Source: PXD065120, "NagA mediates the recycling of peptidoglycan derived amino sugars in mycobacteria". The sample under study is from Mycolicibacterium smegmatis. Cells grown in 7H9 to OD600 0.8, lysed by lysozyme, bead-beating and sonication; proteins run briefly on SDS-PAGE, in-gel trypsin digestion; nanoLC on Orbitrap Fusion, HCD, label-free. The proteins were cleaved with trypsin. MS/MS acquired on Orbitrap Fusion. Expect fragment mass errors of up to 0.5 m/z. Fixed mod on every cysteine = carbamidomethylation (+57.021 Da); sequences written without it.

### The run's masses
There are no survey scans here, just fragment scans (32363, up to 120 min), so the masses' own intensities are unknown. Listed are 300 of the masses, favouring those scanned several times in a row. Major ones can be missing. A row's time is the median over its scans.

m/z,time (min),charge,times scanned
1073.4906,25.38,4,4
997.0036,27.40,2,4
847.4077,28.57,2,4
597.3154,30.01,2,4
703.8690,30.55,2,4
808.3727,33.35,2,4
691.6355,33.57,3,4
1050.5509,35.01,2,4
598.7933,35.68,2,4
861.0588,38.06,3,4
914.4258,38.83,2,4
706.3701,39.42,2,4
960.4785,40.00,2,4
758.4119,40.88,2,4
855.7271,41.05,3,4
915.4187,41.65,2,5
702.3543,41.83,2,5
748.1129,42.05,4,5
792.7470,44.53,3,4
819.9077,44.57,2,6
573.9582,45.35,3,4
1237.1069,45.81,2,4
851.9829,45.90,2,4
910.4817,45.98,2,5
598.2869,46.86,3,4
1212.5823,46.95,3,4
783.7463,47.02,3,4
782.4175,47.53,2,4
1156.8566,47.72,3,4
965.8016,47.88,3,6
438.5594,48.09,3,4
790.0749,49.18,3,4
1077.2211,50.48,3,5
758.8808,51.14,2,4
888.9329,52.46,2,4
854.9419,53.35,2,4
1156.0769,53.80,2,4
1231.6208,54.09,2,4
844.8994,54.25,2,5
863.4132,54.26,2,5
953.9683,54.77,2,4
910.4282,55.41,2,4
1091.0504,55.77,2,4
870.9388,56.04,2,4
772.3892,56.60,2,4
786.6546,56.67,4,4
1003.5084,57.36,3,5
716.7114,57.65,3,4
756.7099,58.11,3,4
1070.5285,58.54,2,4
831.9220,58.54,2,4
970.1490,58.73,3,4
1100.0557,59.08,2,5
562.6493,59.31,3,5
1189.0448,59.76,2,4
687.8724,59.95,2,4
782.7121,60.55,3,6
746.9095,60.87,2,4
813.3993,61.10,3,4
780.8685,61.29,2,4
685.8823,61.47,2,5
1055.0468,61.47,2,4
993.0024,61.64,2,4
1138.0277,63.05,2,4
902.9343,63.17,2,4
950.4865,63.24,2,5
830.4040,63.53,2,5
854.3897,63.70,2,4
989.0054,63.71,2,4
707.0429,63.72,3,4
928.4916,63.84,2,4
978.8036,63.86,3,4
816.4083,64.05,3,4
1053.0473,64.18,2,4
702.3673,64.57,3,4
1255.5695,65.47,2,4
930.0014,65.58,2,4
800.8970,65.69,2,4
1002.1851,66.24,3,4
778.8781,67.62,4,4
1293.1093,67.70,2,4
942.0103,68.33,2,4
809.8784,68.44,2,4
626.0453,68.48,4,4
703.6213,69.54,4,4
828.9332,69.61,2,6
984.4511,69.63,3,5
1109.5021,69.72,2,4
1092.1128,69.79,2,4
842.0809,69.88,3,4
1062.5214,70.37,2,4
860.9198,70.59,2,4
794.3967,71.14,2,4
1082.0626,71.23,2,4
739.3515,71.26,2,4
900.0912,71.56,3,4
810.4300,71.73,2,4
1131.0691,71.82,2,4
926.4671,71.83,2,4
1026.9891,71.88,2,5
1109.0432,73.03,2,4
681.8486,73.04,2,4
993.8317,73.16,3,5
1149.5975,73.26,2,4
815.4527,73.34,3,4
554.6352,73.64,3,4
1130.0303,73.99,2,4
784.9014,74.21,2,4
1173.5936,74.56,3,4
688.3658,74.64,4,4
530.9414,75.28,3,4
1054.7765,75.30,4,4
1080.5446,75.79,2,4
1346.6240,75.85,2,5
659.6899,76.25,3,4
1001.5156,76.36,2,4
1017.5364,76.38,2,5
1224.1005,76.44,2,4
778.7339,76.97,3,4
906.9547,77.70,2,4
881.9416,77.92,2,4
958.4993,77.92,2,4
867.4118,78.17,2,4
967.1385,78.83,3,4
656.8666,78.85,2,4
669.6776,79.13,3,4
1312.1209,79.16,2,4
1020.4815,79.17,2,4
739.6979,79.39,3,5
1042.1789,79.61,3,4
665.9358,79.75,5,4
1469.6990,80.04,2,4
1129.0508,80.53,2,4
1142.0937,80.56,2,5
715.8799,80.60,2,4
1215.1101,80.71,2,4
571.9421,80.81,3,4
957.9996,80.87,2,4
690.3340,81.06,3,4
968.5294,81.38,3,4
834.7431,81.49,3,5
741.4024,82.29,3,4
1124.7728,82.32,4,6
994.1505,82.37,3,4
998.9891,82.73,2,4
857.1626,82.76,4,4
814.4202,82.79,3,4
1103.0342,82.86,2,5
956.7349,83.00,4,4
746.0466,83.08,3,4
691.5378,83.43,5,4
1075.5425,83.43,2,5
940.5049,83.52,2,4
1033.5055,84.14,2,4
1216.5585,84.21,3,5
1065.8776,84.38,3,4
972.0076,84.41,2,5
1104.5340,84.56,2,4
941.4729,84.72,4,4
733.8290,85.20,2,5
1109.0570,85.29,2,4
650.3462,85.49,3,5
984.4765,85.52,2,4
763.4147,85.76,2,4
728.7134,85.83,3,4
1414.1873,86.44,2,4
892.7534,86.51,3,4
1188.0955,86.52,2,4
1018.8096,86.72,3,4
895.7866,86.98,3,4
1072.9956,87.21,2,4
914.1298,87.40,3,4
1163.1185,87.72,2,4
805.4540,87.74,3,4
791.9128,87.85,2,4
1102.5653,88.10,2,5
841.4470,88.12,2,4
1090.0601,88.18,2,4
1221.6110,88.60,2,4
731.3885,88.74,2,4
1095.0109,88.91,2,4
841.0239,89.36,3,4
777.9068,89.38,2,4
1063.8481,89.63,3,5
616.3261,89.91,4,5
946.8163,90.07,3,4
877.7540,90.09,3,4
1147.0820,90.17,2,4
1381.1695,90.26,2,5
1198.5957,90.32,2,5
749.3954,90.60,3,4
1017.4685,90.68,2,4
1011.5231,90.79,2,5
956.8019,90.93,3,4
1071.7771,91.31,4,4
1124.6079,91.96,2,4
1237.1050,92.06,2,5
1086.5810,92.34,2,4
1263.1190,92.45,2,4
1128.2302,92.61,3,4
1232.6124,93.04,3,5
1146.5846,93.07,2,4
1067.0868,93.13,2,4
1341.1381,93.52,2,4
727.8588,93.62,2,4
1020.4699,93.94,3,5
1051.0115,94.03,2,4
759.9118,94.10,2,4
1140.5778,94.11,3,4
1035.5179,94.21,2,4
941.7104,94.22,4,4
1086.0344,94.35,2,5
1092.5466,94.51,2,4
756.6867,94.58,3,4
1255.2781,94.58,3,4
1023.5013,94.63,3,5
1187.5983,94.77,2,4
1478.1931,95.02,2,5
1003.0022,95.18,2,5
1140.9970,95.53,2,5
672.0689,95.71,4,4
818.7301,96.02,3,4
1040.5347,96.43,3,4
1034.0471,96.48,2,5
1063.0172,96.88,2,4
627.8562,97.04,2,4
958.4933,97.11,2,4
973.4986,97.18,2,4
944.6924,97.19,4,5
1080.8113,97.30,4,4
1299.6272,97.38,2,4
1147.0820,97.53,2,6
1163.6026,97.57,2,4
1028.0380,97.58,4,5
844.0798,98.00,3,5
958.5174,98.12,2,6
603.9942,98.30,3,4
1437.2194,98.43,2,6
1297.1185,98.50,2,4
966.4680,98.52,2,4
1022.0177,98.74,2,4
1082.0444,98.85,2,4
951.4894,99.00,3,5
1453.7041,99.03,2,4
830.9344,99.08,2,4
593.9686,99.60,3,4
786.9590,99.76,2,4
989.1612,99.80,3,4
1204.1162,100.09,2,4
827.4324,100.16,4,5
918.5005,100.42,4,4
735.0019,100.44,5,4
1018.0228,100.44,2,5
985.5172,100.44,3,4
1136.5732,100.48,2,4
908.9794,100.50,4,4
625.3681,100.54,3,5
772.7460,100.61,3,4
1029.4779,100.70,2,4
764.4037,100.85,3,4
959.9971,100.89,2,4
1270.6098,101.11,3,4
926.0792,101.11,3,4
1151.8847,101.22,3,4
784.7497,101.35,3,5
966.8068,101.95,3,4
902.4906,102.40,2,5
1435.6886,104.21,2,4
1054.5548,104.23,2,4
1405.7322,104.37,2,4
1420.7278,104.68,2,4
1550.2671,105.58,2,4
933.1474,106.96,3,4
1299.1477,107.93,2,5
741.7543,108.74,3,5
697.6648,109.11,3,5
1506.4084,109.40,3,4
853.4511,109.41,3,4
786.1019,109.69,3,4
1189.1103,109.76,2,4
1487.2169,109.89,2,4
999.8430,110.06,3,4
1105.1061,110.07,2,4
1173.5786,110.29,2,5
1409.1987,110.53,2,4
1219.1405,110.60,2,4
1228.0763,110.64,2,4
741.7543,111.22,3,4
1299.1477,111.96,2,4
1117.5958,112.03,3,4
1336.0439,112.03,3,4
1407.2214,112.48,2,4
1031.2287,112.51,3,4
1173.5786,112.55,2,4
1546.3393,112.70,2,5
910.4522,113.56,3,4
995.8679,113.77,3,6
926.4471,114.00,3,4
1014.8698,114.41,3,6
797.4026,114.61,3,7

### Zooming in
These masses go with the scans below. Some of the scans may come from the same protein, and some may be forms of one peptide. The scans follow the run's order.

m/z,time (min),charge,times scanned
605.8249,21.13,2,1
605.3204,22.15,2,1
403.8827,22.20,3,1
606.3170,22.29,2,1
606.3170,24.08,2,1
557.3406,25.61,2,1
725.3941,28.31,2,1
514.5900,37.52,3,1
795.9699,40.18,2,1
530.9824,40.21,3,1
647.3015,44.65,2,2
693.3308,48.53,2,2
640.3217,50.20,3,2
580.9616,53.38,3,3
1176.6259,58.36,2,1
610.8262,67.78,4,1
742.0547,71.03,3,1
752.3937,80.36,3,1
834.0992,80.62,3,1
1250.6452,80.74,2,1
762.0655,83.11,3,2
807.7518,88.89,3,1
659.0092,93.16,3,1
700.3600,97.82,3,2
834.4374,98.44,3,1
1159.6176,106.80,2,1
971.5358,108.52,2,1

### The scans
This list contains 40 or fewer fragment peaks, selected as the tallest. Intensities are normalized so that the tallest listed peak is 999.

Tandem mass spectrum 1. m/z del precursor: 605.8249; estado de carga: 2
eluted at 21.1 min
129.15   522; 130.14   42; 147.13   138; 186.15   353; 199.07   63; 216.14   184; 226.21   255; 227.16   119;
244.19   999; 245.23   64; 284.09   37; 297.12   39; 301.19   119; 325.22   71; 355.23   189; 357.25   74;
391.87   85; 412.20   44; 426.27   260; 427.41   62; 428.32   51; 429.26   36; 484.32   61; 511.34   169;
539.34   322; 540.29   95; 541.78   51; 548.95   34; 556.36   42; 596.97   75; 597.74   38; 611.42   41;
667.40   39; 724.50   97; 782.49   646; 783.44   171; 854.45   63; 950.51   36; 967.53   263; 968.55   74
Proposed peptide: NEGKPEQALPK
Confidence: firm, 99%
Other possibilities: none
Source protein: Elongation factor Ts (tsf, A0QVB9)
Explained peaks: y1 (147.13) | y3 (357.25) | y4 (428.32) | y5 (556.36) | y7 (782.49) | y7++ (391.87) | y10++ (548.95) | b3 (301.19) | b4 (429.26) | b7 (783.44) | b8 (854.45) | y1-H2O (129.15) | y5-NH3 (539.34) | y6-H2O (667.40) | b3-NH3 (284.09) | b4-NH3 (412.20) | a2 (216.14) | y2-H2O or b2-H2O (226.21) | y2 or b2 (244.19) | b9 or y9 (967.53) | precursor-H2O++ (596.97) | y5-NH3 isotope (540.29)

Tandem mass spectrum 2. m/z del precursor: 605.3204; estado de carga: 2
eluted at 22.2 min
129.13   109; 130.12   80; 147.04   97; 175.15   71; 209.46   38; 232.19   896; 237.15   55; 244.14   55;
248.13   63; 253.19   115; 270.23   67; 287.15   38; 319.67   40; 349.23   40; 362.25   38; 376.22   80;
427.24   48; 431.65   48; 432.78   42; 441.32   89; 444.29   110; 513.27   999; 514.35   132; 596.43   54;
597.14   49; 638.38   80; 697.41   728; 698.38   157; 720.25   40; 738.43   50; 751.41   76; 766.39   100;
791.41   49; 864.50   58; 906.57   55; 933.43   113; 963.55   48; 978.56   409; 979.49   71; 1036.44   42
Proposed peptide: IRQDPGVPDGR
Confidence: firm, 99%
Other possibilities: none
Source protein: Aspartate-semialdehyde dehydrogenase (asd, A0R5N7)
Explained peaks: y1 (175.15) | y2 (232.19) | y4 (444.29) | y7 (697.41) | y7++ (349.23) | b2 (270.23) | b4 (513.27) | b7 (766.39) | b9 (978.56) | y4-NH3 (427.24) | b2-NH3 (253.19) | a7 (738.43) | precursor-H2O++ (596.43) | b4 isotope (514.35) | y7 isotope (698.38) | b9 isotope (979.49)

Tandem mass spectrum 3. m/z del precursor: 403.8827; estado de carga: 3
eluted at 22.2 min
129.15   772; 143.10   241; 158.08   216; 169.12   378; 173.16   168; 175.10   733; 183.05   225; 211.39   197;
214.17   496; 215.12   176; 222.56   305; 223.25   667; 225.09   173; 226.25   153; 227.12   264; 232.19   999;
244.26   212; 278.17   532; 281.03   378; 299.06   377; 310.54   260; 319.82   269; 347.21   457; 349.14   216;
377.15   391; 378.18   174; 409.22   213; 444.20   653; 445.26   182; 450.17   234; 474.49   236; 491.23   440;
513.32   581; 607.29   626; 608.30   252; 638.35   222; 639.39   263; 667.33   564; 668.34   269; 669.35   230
The same neutral mass as scan 2, in a different charge state and at about the same time. Shared peaks include that scan's b4, y1, y2, y4 and y7++.
Proposed peptide: IRQDPGVPDGR
Confidence: firm, 99%
Other possibilities: none
Source protein: Aspartate-semialdehyde dehydrogenase (asd, A0R5N7)
Explained peaks: y1 (175.10) | y2 (232.19) | y3 (347.21) | y4 (444.20) | y7++ (349.14) | b4 (513.32) | b6 (667.33) | y1-NH3 (158.08) | y2-H2O (214.17) | y4 isotope (445.26) | b6 isotope (668.34)

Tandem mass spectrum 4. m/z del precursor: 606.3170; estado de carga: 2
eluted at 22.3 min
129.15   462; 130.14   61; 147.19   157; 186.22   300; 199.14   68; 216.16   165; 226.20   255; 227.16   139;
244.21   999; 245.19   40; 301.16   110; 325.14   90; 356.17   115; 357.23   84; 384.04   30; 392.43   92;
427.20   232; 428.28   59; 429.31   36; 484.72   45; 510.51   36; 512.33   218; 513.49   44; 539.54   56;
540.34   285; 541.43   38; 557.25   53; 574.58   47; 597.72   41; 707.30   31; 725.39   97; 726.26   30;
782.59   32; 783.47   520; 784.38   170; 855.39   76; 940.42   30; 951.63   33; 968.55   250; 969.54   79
Proposed peptide: NEGKPEQ(deam)ALPK
Confidence: firm, 98%
Other possibilities: none
Source protein: Elongation factor Ts (tsf, A0QVB9)
Explained peaks: y1 (147.19) | y2 (244.21) | y5 (557.25) | y7 (783.47) | y7++ (392.43) | b3 (301.16) | b8 (855.39) | y1-H2O (129.15) | a2 (216.16) | a9 (940.42) | y2-H2O or b2-H2O (226.20) | y5-NH3 or y10-H2O++ (540.34) | y9 or b9 (968.55)

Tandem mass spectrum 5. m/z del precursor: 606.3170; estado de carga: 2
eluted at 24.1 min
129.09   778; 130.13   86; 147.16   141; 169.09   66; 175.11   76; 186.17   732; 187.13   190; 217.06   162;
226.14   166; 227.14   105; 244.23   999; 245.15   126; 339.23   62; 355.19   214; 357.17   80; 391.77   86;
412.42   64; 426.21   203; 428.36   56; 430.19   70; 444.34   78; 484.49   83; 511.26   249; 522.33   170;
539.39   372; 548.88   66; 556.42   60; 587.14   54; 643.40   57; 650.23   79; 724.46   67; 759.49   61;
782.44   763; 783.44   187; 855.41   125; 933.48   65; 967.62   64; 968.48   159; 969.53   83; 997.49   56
The same precursor as scan 4, but 2 min later. A modification may sit on another residue here, which would move the fragments between the two sites. Shared peaks include scan 4's b8, y1 and y2.
Proposed peptide: N(deam)EGKPEQALPK
Confidence: firm, 99%
Other possibilities: none
Source protein: Elongation factor Ts (tsf, A0QVB9)
Explained peaks: y1 (147.16) | y2 (244.23) | y3 (357.17) | y4 (428.36) | y5 (556.42) | y7 (782.44) | y7++ (391.77) | y9 (967.62) | y9++ (484.49) | y10++ (548.88) | b2 (245.15) | b4 (430.19) | b8 (855.41) | b9 (968.48) | y1-H2O (129.09) | y2-H2O (226.14) | y3-H2O (339.23) | y5-NH3 (539.39) | a2 (217.06) | y7 isotope (783.44) | b9 isotope (969.53)

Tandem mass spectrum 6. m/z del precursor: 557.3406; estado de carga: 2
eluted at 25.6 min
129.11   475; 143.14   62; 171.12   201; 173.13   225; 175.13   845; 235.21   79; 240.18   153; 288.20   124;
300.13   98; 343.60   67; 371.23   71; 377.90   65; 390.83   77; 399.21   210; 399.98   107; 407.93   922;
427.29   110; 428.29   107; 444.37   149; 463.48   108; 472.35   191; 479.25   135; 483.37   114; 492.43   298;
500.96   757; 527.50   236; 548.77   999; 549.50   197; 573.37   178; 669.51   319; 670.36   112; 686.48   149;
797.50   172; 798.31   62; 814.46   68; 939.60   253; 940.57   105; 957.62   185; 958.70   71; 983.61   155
Proposed peptide: IGEKLELRR
Confidence: firm, 99%
Other possibilities: none
Source protein: Elongation factor Ts (tsf, A0QVB9)
Explained peaks: y1 (175.13) | y3 (444.37) | y4 (573.37) | y5 (686.48) | y5++ (343.60) | y6 (814.46) | y6++ (407.93) | y7++ (472.35) | y8++ (500.96) | b2 (171.12) | b3 (300.13) | b4 (428.29) | b8 (939.60) | y3-NH3 (427.29) | y6-NH3 (797.50) | y7-H2O++ (463.48) | y8-NH3 (983.61) | a2 (143.14) | precursor-H2O++ (548.77) | y6-NH3 isotope (798.31) | b8 isotope (940.57)

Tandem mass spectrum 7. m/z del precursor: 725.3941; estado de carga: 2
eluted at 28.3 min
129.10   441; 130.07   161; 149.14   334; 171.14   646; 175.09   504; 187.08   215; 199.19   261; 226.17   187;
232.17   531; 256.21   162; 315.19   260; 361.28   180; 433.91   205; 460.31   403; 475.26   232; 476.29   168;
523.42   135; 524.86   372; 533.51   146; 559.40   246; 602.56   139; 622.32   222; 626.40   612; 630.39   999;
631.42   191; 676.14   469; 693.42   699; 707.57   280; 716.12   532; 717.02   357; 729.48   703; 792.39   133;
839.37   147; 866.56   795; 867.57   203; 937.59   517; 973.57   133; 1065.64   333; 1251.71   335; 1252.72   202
Proposed peptide: VVGEQAHVAVVEGR
Confidence: firm, 99%
Other possibilities: none
Source protein: Uncharacterized protein (MSMEI_3709, I7FN85)
Explained peaks: y1 (175.09) | y2 (232.17) | y3 (361.28) | y4 (460.31) | y5 (559.40) | y6 (630.39) | y7 (729.48) | y8 (866.56) | y8++ (433.91) | y9 (937.59) | y10 (1065.64) | y10++ (533.51) | y12 (1251.71) | y12++ (626.40) | y13++ (676.14) | b2 (199.19) | b3 (256.21) | b10-NH3 (973.57) | a2 (171.14) | precursor-H2O++ (716.12) | y6 isotope (631.42) | y8 isotope (867.57) | y12 isotope (1252.72)

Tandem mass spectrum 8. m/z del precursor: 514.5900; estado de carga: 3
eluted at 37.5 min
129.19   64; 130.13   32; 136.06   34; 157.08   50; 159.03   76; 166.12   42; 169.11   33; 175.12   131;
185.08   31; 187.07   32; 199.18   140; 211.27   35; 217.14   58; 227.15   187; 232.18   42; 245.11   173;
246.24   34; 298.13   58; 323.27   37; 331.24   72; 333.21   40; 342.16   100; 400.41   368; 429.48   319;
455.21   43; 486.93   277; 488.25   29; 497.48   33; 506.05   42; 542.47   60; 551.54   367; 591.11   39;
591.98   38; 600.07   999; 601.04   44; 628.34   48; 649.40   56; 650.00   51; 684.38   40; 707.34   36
Proposed peptide: EDVPEDIVANERR
Confidence: firm, 99%
Other possibilities: none
Source protein: Elongation factor Ts (tsf, A0QVB9)
Explained peaks: y1 (175.12) | y2 (331.24) | y7++ (429.48) | y8++ (486.93) | y9++ (551.54) | y10++ (600.07) | y11++ (649.40) | b2 (245.11) | b12++ (684.38) | y5-NH3 (628.34) | b2-H2O (227.15) | a2 (217.14)

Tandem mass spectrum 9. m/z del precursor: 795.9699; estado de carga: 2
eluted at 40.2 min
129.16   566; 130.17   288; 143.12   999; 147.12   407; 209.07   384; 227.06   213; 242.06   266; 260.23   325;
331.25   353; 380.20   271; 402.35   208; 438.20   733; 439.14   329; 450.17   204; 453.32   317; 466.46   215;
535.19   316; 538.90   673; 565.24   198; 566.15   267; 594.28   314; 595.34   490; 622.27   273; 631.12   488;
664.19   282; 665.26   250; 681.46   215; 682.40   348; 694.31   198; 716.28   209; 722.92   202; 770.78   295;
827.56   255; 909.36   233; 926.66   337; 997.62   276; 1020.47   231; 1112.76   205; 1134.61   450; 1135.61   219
Proposed peptide: GKEAAHAVALQIAALK
Confidence: firm, 98%
Other possibilities: none
Source protein: Elongation factor Ts (tsf, A0QVB9)
Explained peaks: y1 (147.12) | y2 (260.23) | y3 (331.25) | y4 (402.35) | y8 (827.56) | y9 (926.66) | y10 (997.62) | y11 (1134.61) | b6 (594.28) | b11++ (538.90) | b12++ (595.34) | b13++ (631.12) | b15++ (722.92) | y1-H2O (129.16) | y11 isotope (1135.61)

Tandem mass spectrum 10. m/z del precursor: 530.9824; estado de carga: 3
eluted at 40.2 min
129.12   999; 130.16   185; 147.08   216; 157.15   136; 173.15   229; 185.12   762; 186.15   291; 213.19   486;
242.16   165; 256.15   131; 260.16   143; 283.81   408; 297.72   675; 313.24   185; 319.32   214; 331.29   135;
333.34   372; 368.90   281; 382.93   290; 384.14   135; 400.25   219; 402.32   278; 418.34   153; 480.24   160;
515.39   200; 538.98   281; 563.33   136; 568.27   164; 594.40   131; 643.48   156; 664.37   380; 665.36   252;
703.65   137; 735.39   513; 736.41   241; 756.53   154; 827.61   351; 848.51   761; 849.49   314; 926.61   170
The same neutral mass as scan 9, at another charge and at about the same time. Shared peaks include scan 9's b6, b11++, y1, y2, y3, y4, y8 and y9.
Proposed peptide: GKEAAHAVALQIAALK
Confidence: firm, 99%
Other possibilities: none
Source protein: Elongation factor Ts (tsf, A0QVB9)
Explained peaks: y1 (147.08) | y2 (260.16) | y3 (331.29) | y4 (402.32) | y5 (515.39) | y6 (643.48) | y7 (756.53) | y8 (827.61) | y9 (926.61) | y11++ (568.27) | y14++ (703.65) | b6 (594.40) | b6++ (297.72) | b7++ (333.34) | b8++ (382.93) | b9++ (418.34) | b11++ (538.98) | y1-H2O (129.12) | y2-H2O (242.16) | y3-H2O (313.24)

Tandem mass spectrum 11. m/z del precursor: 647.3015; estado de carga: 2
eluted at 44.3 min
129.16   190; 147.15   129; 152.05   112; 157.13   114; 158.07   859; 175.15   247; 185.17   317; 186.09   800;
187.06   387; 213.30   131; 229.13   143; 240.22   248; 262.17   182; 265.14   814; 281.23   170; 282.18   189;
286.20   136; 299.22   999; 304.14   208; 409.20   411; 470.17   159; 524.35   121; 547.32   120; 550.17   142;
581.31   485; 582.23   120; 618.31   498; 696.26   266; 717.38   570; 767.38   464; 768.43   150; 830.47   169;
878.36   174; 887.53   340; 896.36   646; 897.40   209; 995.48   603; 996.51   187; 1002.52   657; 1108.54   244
Proposed peptide: NALVEADGDFDK
Confidence: firm, 99%
Other possibilities: none
Source protein: Elongation factor Ts (tsf, A0QVB9)
Explained peaks: y1 (147.15) | y2 (262.17) | y3 (409.20) | y4 (524.35) | y5 (581.31) | y6 (696.26) | y7 (767.38) | y8 (896.36) | y9 (995.48) | y10 (1108.54) | b2 (186.09) | b3 (299.22) | y1-H2O (129.16) | y8-H2O (878.36) | b3-H2O (281.23) | b3-NH3 (282.18) | a2 (158.07) | y5 isotope (582.23) | y7 isotope (768.43) | y8 isotope (897.40) | y9 isotope (996.51)

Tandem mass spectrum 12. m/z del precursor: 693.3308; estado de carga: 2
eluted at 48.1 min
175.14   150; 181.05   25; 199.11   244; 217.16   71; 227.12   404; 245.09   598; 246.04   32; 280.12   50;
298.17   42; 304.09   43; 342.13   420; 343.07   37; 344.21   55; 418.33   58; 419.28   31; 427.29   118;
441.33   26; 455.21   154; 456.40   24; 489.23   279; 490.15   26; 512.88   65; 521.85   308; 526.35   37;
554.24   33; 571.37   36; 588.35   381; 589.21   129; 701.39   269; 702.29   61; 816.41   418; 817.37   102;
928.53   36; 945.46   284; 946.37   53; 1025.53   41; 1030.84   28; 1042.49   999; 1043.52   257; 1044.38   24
Relative to scan 8, this peptide measures about 156.10 Da lighter. The peaks in common include that scan's b2 and y1. Shifted by that mass, divided by the ion's charge: that scan's y10++ to 521.85 (y9++ here).
Proposed peptide: EDVPEDIVANER
Confidence: firm, 99%
Other possibilities: none
Source protein: Elongation factor Ts (tsf, A0QVB9)
Explained peaks: y1 (175.14) | y2 (304.09) | y3 (418.33) | y4 (489.23) | y5 (588.35) | y6 (701.39) | y7 (816.41) | y8 (945.46) | y9 (1042.49) | y9++ (521.85) | b2 (245.09) | b3 (344.21) | b4 (441.33) | y8-NH3 (928.53) | y9-NH3 (1025.53) | y9-H2O++ (512.88) | b2-H2O (227.12) | a2 (217.16) | y4 isotope (490.15) | y5 isotope (589.21) | y6 isotope (702.29) | y7 isotope (817.37) | y8 isotope (946.37) | y9 isotope (1043.52)

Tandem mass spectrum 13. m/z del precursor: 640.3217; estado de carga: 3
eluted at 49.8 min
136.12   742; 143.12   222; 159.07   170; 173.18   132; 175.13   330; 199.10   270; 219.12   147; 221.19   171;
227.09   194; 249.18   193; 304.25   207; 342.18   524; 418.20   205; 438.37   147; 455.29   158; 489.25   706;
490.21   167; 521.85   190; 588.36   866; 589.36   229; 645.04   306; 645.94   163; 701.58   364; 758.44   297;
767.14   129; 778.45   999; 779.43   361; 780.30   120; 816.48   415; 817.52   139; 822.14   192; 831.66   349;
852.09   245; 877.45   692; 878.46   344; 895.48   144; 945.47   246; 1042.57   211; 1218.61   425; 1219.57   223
Against scan 12, the neutral mass is about 533.30 Da heavier. Recurring here: that scan's y3, y4, y5, y6, y7, y8, y9 and y9++. Shifted by that mass: that scan's b2 to 778.45 (b6 here), b3 to 877.45 (b7 here).
Proposed peptide: YLTREDVPEDIVANER
Confidence: firm, 99%
Other possibilities: none
Source protein: Elongation factor Ts (tsf, A0QVB9)
Explained peaks: y1 (175.13) | y2 (304.25) | y3 (418.20) | y4 (489.25) | y5 (588.36) | y6 (701.58) | y7 (816.48) | y8 (945.47) | y9 (1042.57) | y9++ (521.85) | y14++ (822.14) | b6 (778.45) | b7 (877.45) | b10 (1218.61) | a2 (249.18) | immonium Y (136.12) | y4 isotope (490.21) | y5 isotope (589.36) | b6 isotope (779.43) | y7 isotope (817.52) | b10 isotope (1219.57)

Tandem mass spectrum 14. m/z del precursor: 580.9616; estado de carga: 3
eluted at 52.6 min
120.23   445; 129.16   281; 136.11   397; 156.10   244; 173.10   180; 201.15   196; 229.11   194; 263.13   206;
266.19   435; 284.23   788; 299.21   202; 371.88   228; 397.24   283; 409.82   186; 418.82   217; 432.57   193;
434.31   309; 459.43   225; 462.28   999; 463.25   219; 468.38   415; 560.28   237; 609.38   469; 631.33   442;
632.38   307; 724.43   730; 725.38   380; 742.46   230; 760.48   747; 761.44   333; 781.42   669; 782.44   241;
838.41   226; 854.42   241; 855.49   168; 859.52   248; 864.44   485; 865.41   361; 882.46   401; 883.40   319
Proposed peptide: RAAYFDGTVEAYLHK
Confidence: firm, 99%
Other possibilities: none
Source protein: Elongation factor Ts (tsf, A0QVB9)
Explained peaks: y2 (284.23) | y3 (397.24) | y4 (560.28) | y5 (631.33) | y6 (760.48) | y7 (859.52) | b3 (299.21) | b4 (462.28) | b5 (609.38) | b6 (724.43) | b7 (781.42) | b8 (882.46) | y2-H2O (266.19) | y6-H2O (742.46) | a1 or y1-H2O (129.16) | immonium F (120.23) | immonium Y (136.11) | b4 isotope (463.25) | b6 isotope (725.38) | y6 isotope (761.44) | b7 isotope (782.44)

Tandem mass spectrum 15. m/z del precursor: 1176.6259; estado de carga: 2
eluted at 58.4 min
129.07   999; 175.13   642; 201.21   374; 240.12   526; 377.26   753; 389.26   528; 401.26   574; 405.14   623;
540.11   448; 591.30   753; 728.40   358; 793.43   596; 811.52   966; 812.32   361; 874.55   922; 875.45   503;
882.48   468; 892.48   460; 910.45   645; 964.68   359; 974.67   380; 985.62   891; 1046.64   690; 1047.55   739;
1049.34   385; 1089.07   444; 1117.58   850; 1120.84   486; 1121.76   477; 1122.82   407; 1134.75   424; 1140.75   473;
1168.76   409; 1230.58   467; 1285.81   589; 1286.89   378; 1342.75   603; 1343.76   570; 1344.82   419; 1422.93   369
Proposed peptide: VTGFYKDVVLLDQPSVSDNKK
Confidence: firm, 99%
Other possibilities: none
Source protein: Elongation factor Ts (tsf, A0QVB9)
Explained peaks: y3 (389.26) | y5 (591.30) | y8 (874.55) | y10 (1117.58) | y11 (1230.58) | y12 (1343.76) | y17++ (974.67) | b2 (201.21) | b4 (405.14) | b7 (811.52) | b8 (910.45) | y1-H2O (129.07) | b3-H2O (240.12) | b7-H2O (793.43) | b8-H2O (892.48) | a4 (377.26) | a8 (882.48) | b7 isotope (812.32) | y8 isotope (875.45) | y12 isotope (1344.82)

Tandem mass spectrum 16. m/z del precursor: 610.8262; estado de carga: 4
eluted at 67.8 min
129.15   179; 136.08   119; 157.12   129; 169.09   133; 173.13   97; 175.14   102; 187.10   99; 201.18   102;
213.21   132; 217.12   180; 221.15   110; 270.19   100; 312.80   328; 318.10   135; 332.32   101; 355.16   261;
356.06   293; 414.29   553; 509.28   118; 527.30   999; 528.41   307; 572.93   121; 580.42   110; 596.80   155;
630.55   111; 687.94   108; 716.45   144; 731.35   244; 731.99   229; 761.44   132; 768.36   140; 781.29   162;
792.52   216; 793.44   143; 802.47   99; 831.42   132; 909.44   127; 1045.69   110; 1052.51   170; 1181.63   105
Proposed peptide: RAADLPPAVGVLVEYQAGDADKGK
Confidence: good, 90%
Other possibilities: none
Source protein: Elongation factor Ts (tsf, A0QVB9)
Explained peaks: y3 (332.32) | y8 (761.44) | y10 (1052.51) | y11 (1181.63) | y18++ (909.44) | b4 (414.29) | b5 (527.30) | b6++ (312.80) | b8 (792.52) | b13++ (630.55) | y2-NH3 (187.10) | b5-H2O (509.28) | a1 or y1-H2O (129.15) | immonium Y (136.08) | b5 isotope (528.41) | b8 isotope (793.44)

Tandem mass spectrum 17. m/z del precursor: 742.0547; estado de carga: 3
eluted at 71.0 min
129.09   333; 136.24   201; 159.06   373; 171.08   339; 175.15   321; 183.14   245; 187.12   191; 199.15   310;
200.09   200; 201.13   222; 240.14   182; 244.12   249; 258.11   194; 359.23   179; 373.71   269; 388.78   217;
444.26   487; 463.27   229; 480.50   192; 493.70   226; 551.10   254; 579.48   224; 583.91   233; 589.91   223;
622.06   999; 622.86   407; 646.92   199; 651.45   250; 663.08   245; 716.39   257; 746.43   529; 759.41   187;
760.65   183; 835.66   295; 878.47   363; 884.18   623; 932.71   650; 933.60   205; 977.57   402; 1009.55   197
Against scan 15, this peptide measures about 128.09 Da lighter. Recurring here: scan 15's b2. Shifted by that mass: scan 15's y5 to 463.27 (y4 here), y8 to 746.43 (y7 here).
Proposed peptide: VTGFYKDVVLLDQPSVSDNK
Confidence: good, 90%
Other possibilities: none
Source protein: Elongation factor Ts (tsf, A0QVB9)
Explained peaks: y4 (463.27) | y7 (746.43) | y7++ (373.71) | b2 (201.13) | b3 (258.11) | b9 (1009.55) | y1-H2O (129.09) | y2-NH3 (244.12) | y3-NH3 (359.23) | b2-H2O (183.14) | b3-H2O (240.14) | immonium Y (136.24)

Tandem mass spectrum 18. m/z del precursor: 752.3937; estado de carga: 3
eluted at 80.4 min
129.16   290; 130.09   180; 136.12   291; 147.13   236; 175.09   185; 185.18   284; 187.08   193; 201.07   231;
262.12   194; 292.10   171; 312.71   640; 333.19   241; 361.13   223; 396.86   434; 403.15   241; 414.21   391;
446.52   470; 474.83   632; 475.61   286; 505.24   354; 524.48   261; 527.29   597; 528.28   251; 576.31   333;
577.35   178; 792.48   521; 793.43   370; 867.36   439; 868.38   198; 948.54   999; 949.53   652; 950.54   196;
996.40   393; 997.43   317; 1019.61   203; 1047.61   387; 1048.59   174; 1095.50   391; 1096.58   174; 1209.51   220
Compared with scan 16, this peptide measures about 185.12 Da lighter. The peaks in common include that scan's b4, b5, b6++ and b8. Shifted by that mass: scan 16's y3 to 147.13 (y1 here), y8 to 576.31 (y6 here), y10 to 867.36 (y8 here), y11 to 996.40 (y9 here).
Proposed peptide: RAADLPPAVGVLVEYQAGDADK
Confidence: firm, 99%
Other possibilities: none
Source protein: Elongation factor Ts (tsf, A0QVB9)
Explained peaks: y1 (147.13) | y2 (262.12) | y3 (333.19) | y5 (505.24) | y6 (576.31) | y8 (867.36) | y9 (996.40) | y10 (1095.50) | b4 (414.21) | b5 (527.29) | b6++ (312.71) | b7++ (361.13) | b8 (792.48) | b8++ (396.86) | b9++ (446.52) | b10 (948.54) | b10++ (474.83) | b11 (1047.61) | b11++ (524.48) | a1 (129.16) | immonium Y (136.12) | b5 isotope (528.28) | y8 isotope (868.38) | b10 isotope (949.53) | y9 isotope (997.43) | b11 isotope (1048.59) | y10 isotope (1096.58)

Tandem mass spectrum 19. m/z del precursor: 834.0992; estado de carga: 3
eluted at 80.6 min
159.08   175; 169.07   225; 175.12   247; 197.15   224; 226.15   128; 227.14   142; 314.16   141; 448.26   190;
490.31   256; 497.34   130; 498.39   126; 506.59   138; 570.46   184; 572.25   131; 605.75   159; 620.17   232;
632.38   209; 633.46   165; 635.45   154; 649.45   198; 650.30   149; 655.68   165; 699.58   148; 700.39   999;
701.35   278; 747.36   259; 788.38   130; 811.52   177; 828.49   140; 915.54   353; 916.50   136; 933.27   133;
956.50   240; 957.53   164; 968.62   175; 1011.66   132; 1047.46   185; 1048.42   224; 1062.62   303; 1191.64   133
Proposed peptide: VPVFSGHSLSINAEFSQPISVER
Confidence: firm, 99%
Other possibilities: none
Source protein: Aspartate-semialdehyde dehydrogenase (asd, A0R5N7)
Explained peaks: y1 (175.12) | y4 (490.31) | y6 (700.39) | y7 (828.49) | y8 (915.54) | y9 (1062.62) | y10 (1191.64) | b2 (197.15) | b10 (1011.66) | b10++ (506.59) | b12++ (620.17) | b13++ (655.68) | b8 or y7-NH3 (811.52) | y6 isotope (701.35) | y8 isotope (916.50)

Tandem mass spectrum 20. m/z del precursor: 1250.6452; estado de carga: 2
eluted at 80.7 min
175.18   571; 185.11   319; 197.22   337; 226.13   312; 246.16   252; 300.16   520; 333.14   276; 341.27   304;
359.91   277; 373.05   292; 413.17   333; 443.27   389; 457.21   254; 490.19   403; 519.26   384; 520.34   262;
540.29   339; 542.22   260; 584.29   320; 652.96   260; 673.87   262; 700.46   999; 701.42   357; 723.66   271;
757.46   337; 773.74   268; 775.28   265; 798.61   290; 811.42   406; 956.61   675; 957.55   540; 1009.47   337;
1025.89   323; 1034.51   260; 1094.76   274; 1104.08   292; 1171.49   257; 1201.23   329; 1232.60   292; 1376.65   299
The same neutral mass as scan 19, at another charge and at about the same time. The peaks in common include scan 19's b2, y1, y4 and y6.
Proposed peptide: VPVFSGHSLSINAEFSQPISVER
Confidence: good, 90%
Other possibilities: none
Source protein: Aspartate-semialdehyde dehydrogenase (asd, A0R5N7)
Explained peaks: y1 (175.18) | y4 (490.19) | y6 (700.46) | y12 (1376.65) | y22++ (1201.23) | b2 (197.22) | b4 (443.27) | b8 (811.42) | y6 isotope (701.42)

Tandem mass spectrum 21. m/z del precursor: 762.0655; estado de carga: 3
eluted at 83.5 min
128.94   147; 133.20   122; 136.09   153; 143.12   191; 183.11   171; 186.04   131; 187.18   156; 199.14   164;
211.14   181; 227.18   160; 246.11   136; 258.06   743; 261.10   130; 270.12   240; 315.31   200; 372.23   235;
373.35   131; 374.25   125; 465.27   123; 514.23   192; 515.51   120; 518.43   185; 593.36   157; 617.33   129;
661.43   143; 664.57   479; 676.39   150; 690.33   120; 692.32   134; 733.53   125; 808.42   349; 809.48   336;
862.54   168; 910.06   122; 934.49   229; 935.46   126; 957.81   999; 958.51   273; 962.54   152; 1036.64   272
Proposed peptide: AADLPPAVGVLVEYQAGDADKGK
Confidence: tentative, 60%
Other possibilities: none
Source protein: Elongation factor Ts (tsf, A0QVB9), if the peptide is right
Explained peaks: y5 (518.43) | y7 (690.33) | y19++ (957.81) | b2 (143.12) | b3 (258.06) | b13++ (617.33) | y2-NH3 (187.18) | y3-NH3 (315.31) | immonium Y (136.09)

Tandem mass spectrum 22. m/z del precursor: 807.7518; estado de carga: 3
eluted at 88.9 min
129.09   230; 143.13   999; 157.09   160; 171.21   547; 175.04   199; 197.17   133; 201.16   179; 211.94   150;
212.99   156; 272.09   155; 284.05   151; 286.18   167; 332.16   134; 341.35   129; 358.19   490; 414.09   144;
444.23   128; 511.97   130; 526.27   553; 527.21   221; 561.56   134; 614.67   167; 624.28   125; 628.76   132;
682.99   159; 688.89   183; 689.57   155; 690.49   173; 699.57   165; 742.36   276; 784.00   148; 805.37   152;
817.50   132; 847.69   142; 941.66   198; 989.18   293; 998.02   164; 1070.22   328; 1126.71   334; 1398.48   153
Proposed peptide: AVIDGVEQLVHDGSALQYPAPNK
Confidence: good, 90%
Other possibilities: none
Source protein: Aspartate-semialdehyde dehydrogenase (asd, A0R5N7)
Explained peaks: y3 (358.19) | y5 (526.27) | y6 (689.57) | y7 (817.50) | y13++ (699.57) | y15++ (805.37) | b2 (171.21) | b3 (284.05) | y1-H2O (129.09) | y13-H2O++ (690.49) | a2 (143.13) | y5 isotope (527.21)

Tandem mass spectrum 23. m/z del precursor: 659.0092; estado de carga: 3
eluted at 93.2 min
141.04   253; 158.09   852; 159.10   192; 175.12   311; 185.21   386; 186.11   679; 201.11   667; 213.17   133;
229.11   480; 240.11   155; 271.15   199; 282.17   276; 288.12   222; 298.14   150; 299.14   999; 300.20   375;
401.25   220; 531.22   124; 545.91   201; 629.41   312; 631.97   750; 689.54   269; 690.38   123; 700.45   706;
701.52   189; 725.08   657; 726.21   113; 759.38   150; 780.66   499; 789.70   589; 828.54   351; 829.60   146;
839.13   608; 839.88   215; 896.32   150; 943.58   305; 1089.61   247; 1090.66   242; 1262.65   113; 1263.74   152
Relative to scan 11, the neutral mass is about 681.42 Da heavier. The peaks in common include that scan's b2 and b3. Moved by the same mass: that scan's y1 to 828.54 (y7 here), y2 to 943.58 (y8 here), y5 to 1262.65 (y11 here).
Proposed peptide: NALVEADGDFDKAVELLR
Confidence: firm, 99%
Other possibilities: none
Source protein: Elongation factor Ts (tsf, A0QVB9)
Explained peaks: y1 (175.12) | y2 (288.12) | y3 (401.25) | y3++ (201.11) | y5 (629.41) | y6 (700.45) | y7 (828.54) | y8 (943.58) | y9++ (545.91) | y11 (1262.65) | y11++ (631.97) | y12++ (689.54) | y13++ (725.08) | y14++ (789.70) | y15++ (839.13) | b2 (186.11) | b3 (299.14) | b3-NH3 (282.17) | a2 (158.09) | a3 or y2-NH3 (271.15) | y6 isotope (701.52) | y7 isotope (829.60)

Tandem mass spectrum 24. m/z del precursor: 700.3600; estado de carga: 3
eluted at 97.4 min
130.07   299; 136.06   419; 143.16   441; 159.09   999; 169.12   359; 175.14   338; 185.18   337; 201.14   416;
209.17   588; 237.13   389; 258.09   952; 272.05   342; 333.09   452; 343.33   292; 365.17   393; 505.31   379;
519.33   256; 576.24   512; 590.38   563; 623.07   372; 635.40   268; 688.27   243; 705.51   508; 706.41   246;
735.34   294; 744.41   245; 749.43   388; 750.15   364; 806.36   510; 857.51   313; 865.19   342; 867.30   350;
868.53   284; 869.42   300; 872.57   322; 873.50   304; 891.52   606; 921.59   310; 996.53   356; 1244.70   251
Compared with scan 18, this peptide measures about 156.10 Da lighter. Recurring here: that scan's y3, y5, y6, y8 and y9. Shifted by that mass: scan 18's b4 to 258.09 (b3 here), b11 to 891.52 (b10 here).
Proposed peptide: AADLPPAVGVLVEYQAGDADK
Confidence: firm, 99%
Other possibilities: none
Source protein: Elongation factor Ts (tsf, A0QVB9)
Explained peaks: y3 (333.09) | y5 (505.31) | y6 (576.24) | y8 (867.30) | y9 (996.53) | y17++ (865.19) | y18++ (921.59) | b2 (143.16) | b3 (258.09) | b8 (735.34) | b10 (891.52) | y1-NH3 (130.07) | a4 (343.33) | immonium Y (136.06)

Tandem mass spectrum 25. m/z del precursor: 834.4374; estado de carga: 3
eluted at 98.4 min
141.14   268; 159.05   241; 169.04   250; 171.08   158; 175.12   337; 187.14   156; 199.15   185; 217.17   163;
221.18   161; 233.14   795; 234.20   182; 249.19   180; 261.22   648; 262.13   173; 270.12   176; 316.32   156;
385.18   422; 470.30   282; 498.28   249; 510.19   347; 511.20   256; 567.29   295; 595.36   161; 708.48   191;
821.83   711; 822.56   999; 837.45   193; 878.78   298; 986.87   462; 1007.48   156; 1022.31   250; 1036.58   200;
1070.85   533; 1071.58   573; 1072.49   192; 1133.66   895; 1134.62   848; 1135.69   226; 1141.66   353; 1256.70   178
Proposed peptide: IFTPASELPFAGHPTVGAAWYLR
Confidence: good, 90%
Other possibilities: none
Source protein: Thymidylate synthase (MSMEG_2744, A0QVY9)
Explained peaks: y1 (175.12) | y5 (708.48) | y9 (1036.58) | y10 (1133.66) | y10++ (567.29) | y15++ (821.83) | y16++ (878.78) | y18++ (986.87) | y19++ (1022.31) | y20++ (1070.85) | b2 (261.22) | y2-H2O (270.12) | a2 (233.14) | immonium W (159.05)

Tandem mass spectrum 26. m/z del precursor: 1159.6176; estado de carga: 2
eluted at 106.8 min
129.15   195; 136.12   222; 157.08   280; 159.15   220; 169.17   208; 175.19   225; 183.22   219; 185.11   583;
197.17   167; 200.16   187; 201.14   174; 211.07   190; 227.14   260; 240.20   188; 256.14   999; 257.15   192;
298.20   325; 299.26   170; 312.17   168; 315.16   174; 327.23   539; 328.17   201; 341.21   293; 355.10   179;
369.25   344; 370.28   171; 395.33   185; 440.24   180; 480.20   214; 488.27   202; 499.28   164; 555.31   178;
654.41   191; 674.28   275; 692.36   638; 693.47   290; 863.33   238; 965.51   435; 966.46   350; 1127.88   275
Proposed peptide: ALAIAPSLFATGLTEGIPDDFAK
Confidence: good, 90%
Other possibilities: none
Source protein: Short-chain dehydrogenase/reductase SDR (MSMEI_2222, I7FZP6)
Explained peaks: y4 (480.20) | y6 (692.36) | b2 (185.11) | b3 (256.14) | b4 (369.25) | b5 (440.24) | y1-H2O (129.15) | y2-H2O (200.16) | y6-H2O (674.28) | a2 (157.08) | a4 (341.21) | y6 isotope (693.47)

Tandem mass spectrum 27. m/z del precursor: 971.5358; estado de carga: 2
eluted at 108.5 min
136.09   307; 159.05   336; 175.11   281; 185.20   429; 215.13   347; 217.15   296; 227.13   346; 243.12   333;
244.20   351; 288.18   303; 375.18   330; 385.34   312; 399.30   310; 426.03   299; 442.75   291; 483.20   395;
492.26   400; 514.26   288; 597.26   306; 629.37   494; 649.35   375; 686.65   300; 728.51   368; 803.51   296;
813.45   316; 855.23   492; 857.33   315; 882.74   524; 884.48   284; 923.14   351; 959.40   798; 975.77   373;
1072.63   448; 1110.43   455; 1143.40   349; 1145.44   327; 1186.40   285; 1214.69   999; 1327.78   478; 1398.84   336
Proposed peptide: SGVATQAIAALDVALWDLK
Confidence: good, 90%
Other possibilities: none
Source protein: Mandelate racemase/muconate lactonizing enzyme (MSMEG_0126, A0QNQ4)
Explained peaks: y3 (375.18) | y8 (959.40) | y9 (1072.63) | y10 (1143.40) | y11 (1214.69) | y12 (1327.78) | y13 (1398.84) | b3 (244.20) | b8 (728.51) | b7-H2O (597.26) | immonium W (159.05)

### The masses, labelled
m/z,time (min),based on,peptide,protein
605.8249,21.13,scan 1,NEGKPEQALPK,tsf
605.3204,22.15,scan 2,IRQDPGVPDGR,asd
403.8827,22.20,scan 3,IRQDPGVPDGR,asd
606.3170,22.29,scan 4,NEGKPEQ(deam)ALPK,tsf
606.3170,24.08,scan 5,N(deam)EGKPEQALPK,tsf
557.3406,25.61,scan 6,IGEKLELRR,tsf
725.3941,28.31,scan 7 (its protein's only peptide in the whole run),VVGEQAHVAVVEGR,Uncharacterized protein (I7FN85) (rests on one peptide)
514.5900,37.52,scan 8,EDVPEDIVANERR,tsf
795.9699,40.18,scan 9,GKEAAHAVALQIAALK,tsf
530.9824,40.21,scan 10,GKEAAHAVALQIAALK,tsf
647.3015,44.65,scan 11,NALVEADGDFDK,tsf
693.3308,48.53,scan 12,EDVPEDIVANER,tsf
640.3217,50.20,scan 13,YLTREDVPEDIVANER,tsf
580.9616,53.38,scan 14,RAAYFDGTVEAYLHK,tsf
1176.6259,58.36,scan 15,VTGFYKDVVLLDQPSVSDNKK,tsf
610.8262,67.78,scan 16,RAADLPPAVGVLVEYQAGDADKGK,tsf
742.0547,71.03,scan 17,VTGFYKDVVLLDQPSVSDNK,tsf
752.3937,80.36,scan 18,RAADLPPAVGVLVEYQAGDADK,tsf
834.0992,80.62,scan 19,VPVFSGHSLSINAEFSQPISVER,asd
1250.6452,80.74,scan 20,VPVFSGHSLSINAEFSQPISVER,asd
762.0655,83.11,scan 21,AADLPPAVGVLVEYQAGDADKGK (uncertain),"tsf, if the peptide is right"
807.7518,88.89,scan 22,AVIDGVEQLVHDGSALQYPAPNK,asd
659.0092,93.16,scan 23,NALVEADGDFDKAVELLR,tsf
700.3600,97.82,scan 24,AADLPPAVGVLVEYQAGDADK,tsf
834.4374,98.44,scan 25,IFTPASELPFAGHPTVGAAWYLR,Thymidylate synthase (A0QVY9)
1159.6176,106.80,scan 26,ALAIAPSLFATGLTEGIPDDFAK,Short-chain dehydrogenase/reductase SDR (I7FZP6)
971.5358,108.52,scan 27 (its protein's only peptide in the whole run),SGVATQAIAALDVALWDLK,Mandelate racemase/muconate lactonizing enzyme (A0QNQ4) (rests on one peptide)

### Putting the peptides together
- Scans 1, 4, 5, 6, 8, 9, 10, 11, 12, 13, 14, 15, 16, 17, 18, 23 and 24: 14 peptides of Elongation factor Ts (tsf, A0QVB9). These scans cover residues 25-42, 128-188, 191-207, 215-225 and 231-251 of its 275 residues. Scan 21 may belong here too.
- Scans 2, 3, 19, 20 and 22: 3 peptides of Aspartate-semialdehyde dehydrogenase (asd, A0R5N7). These scans cover residues 177-199, 251-273 and 306-316 of its 346 residues.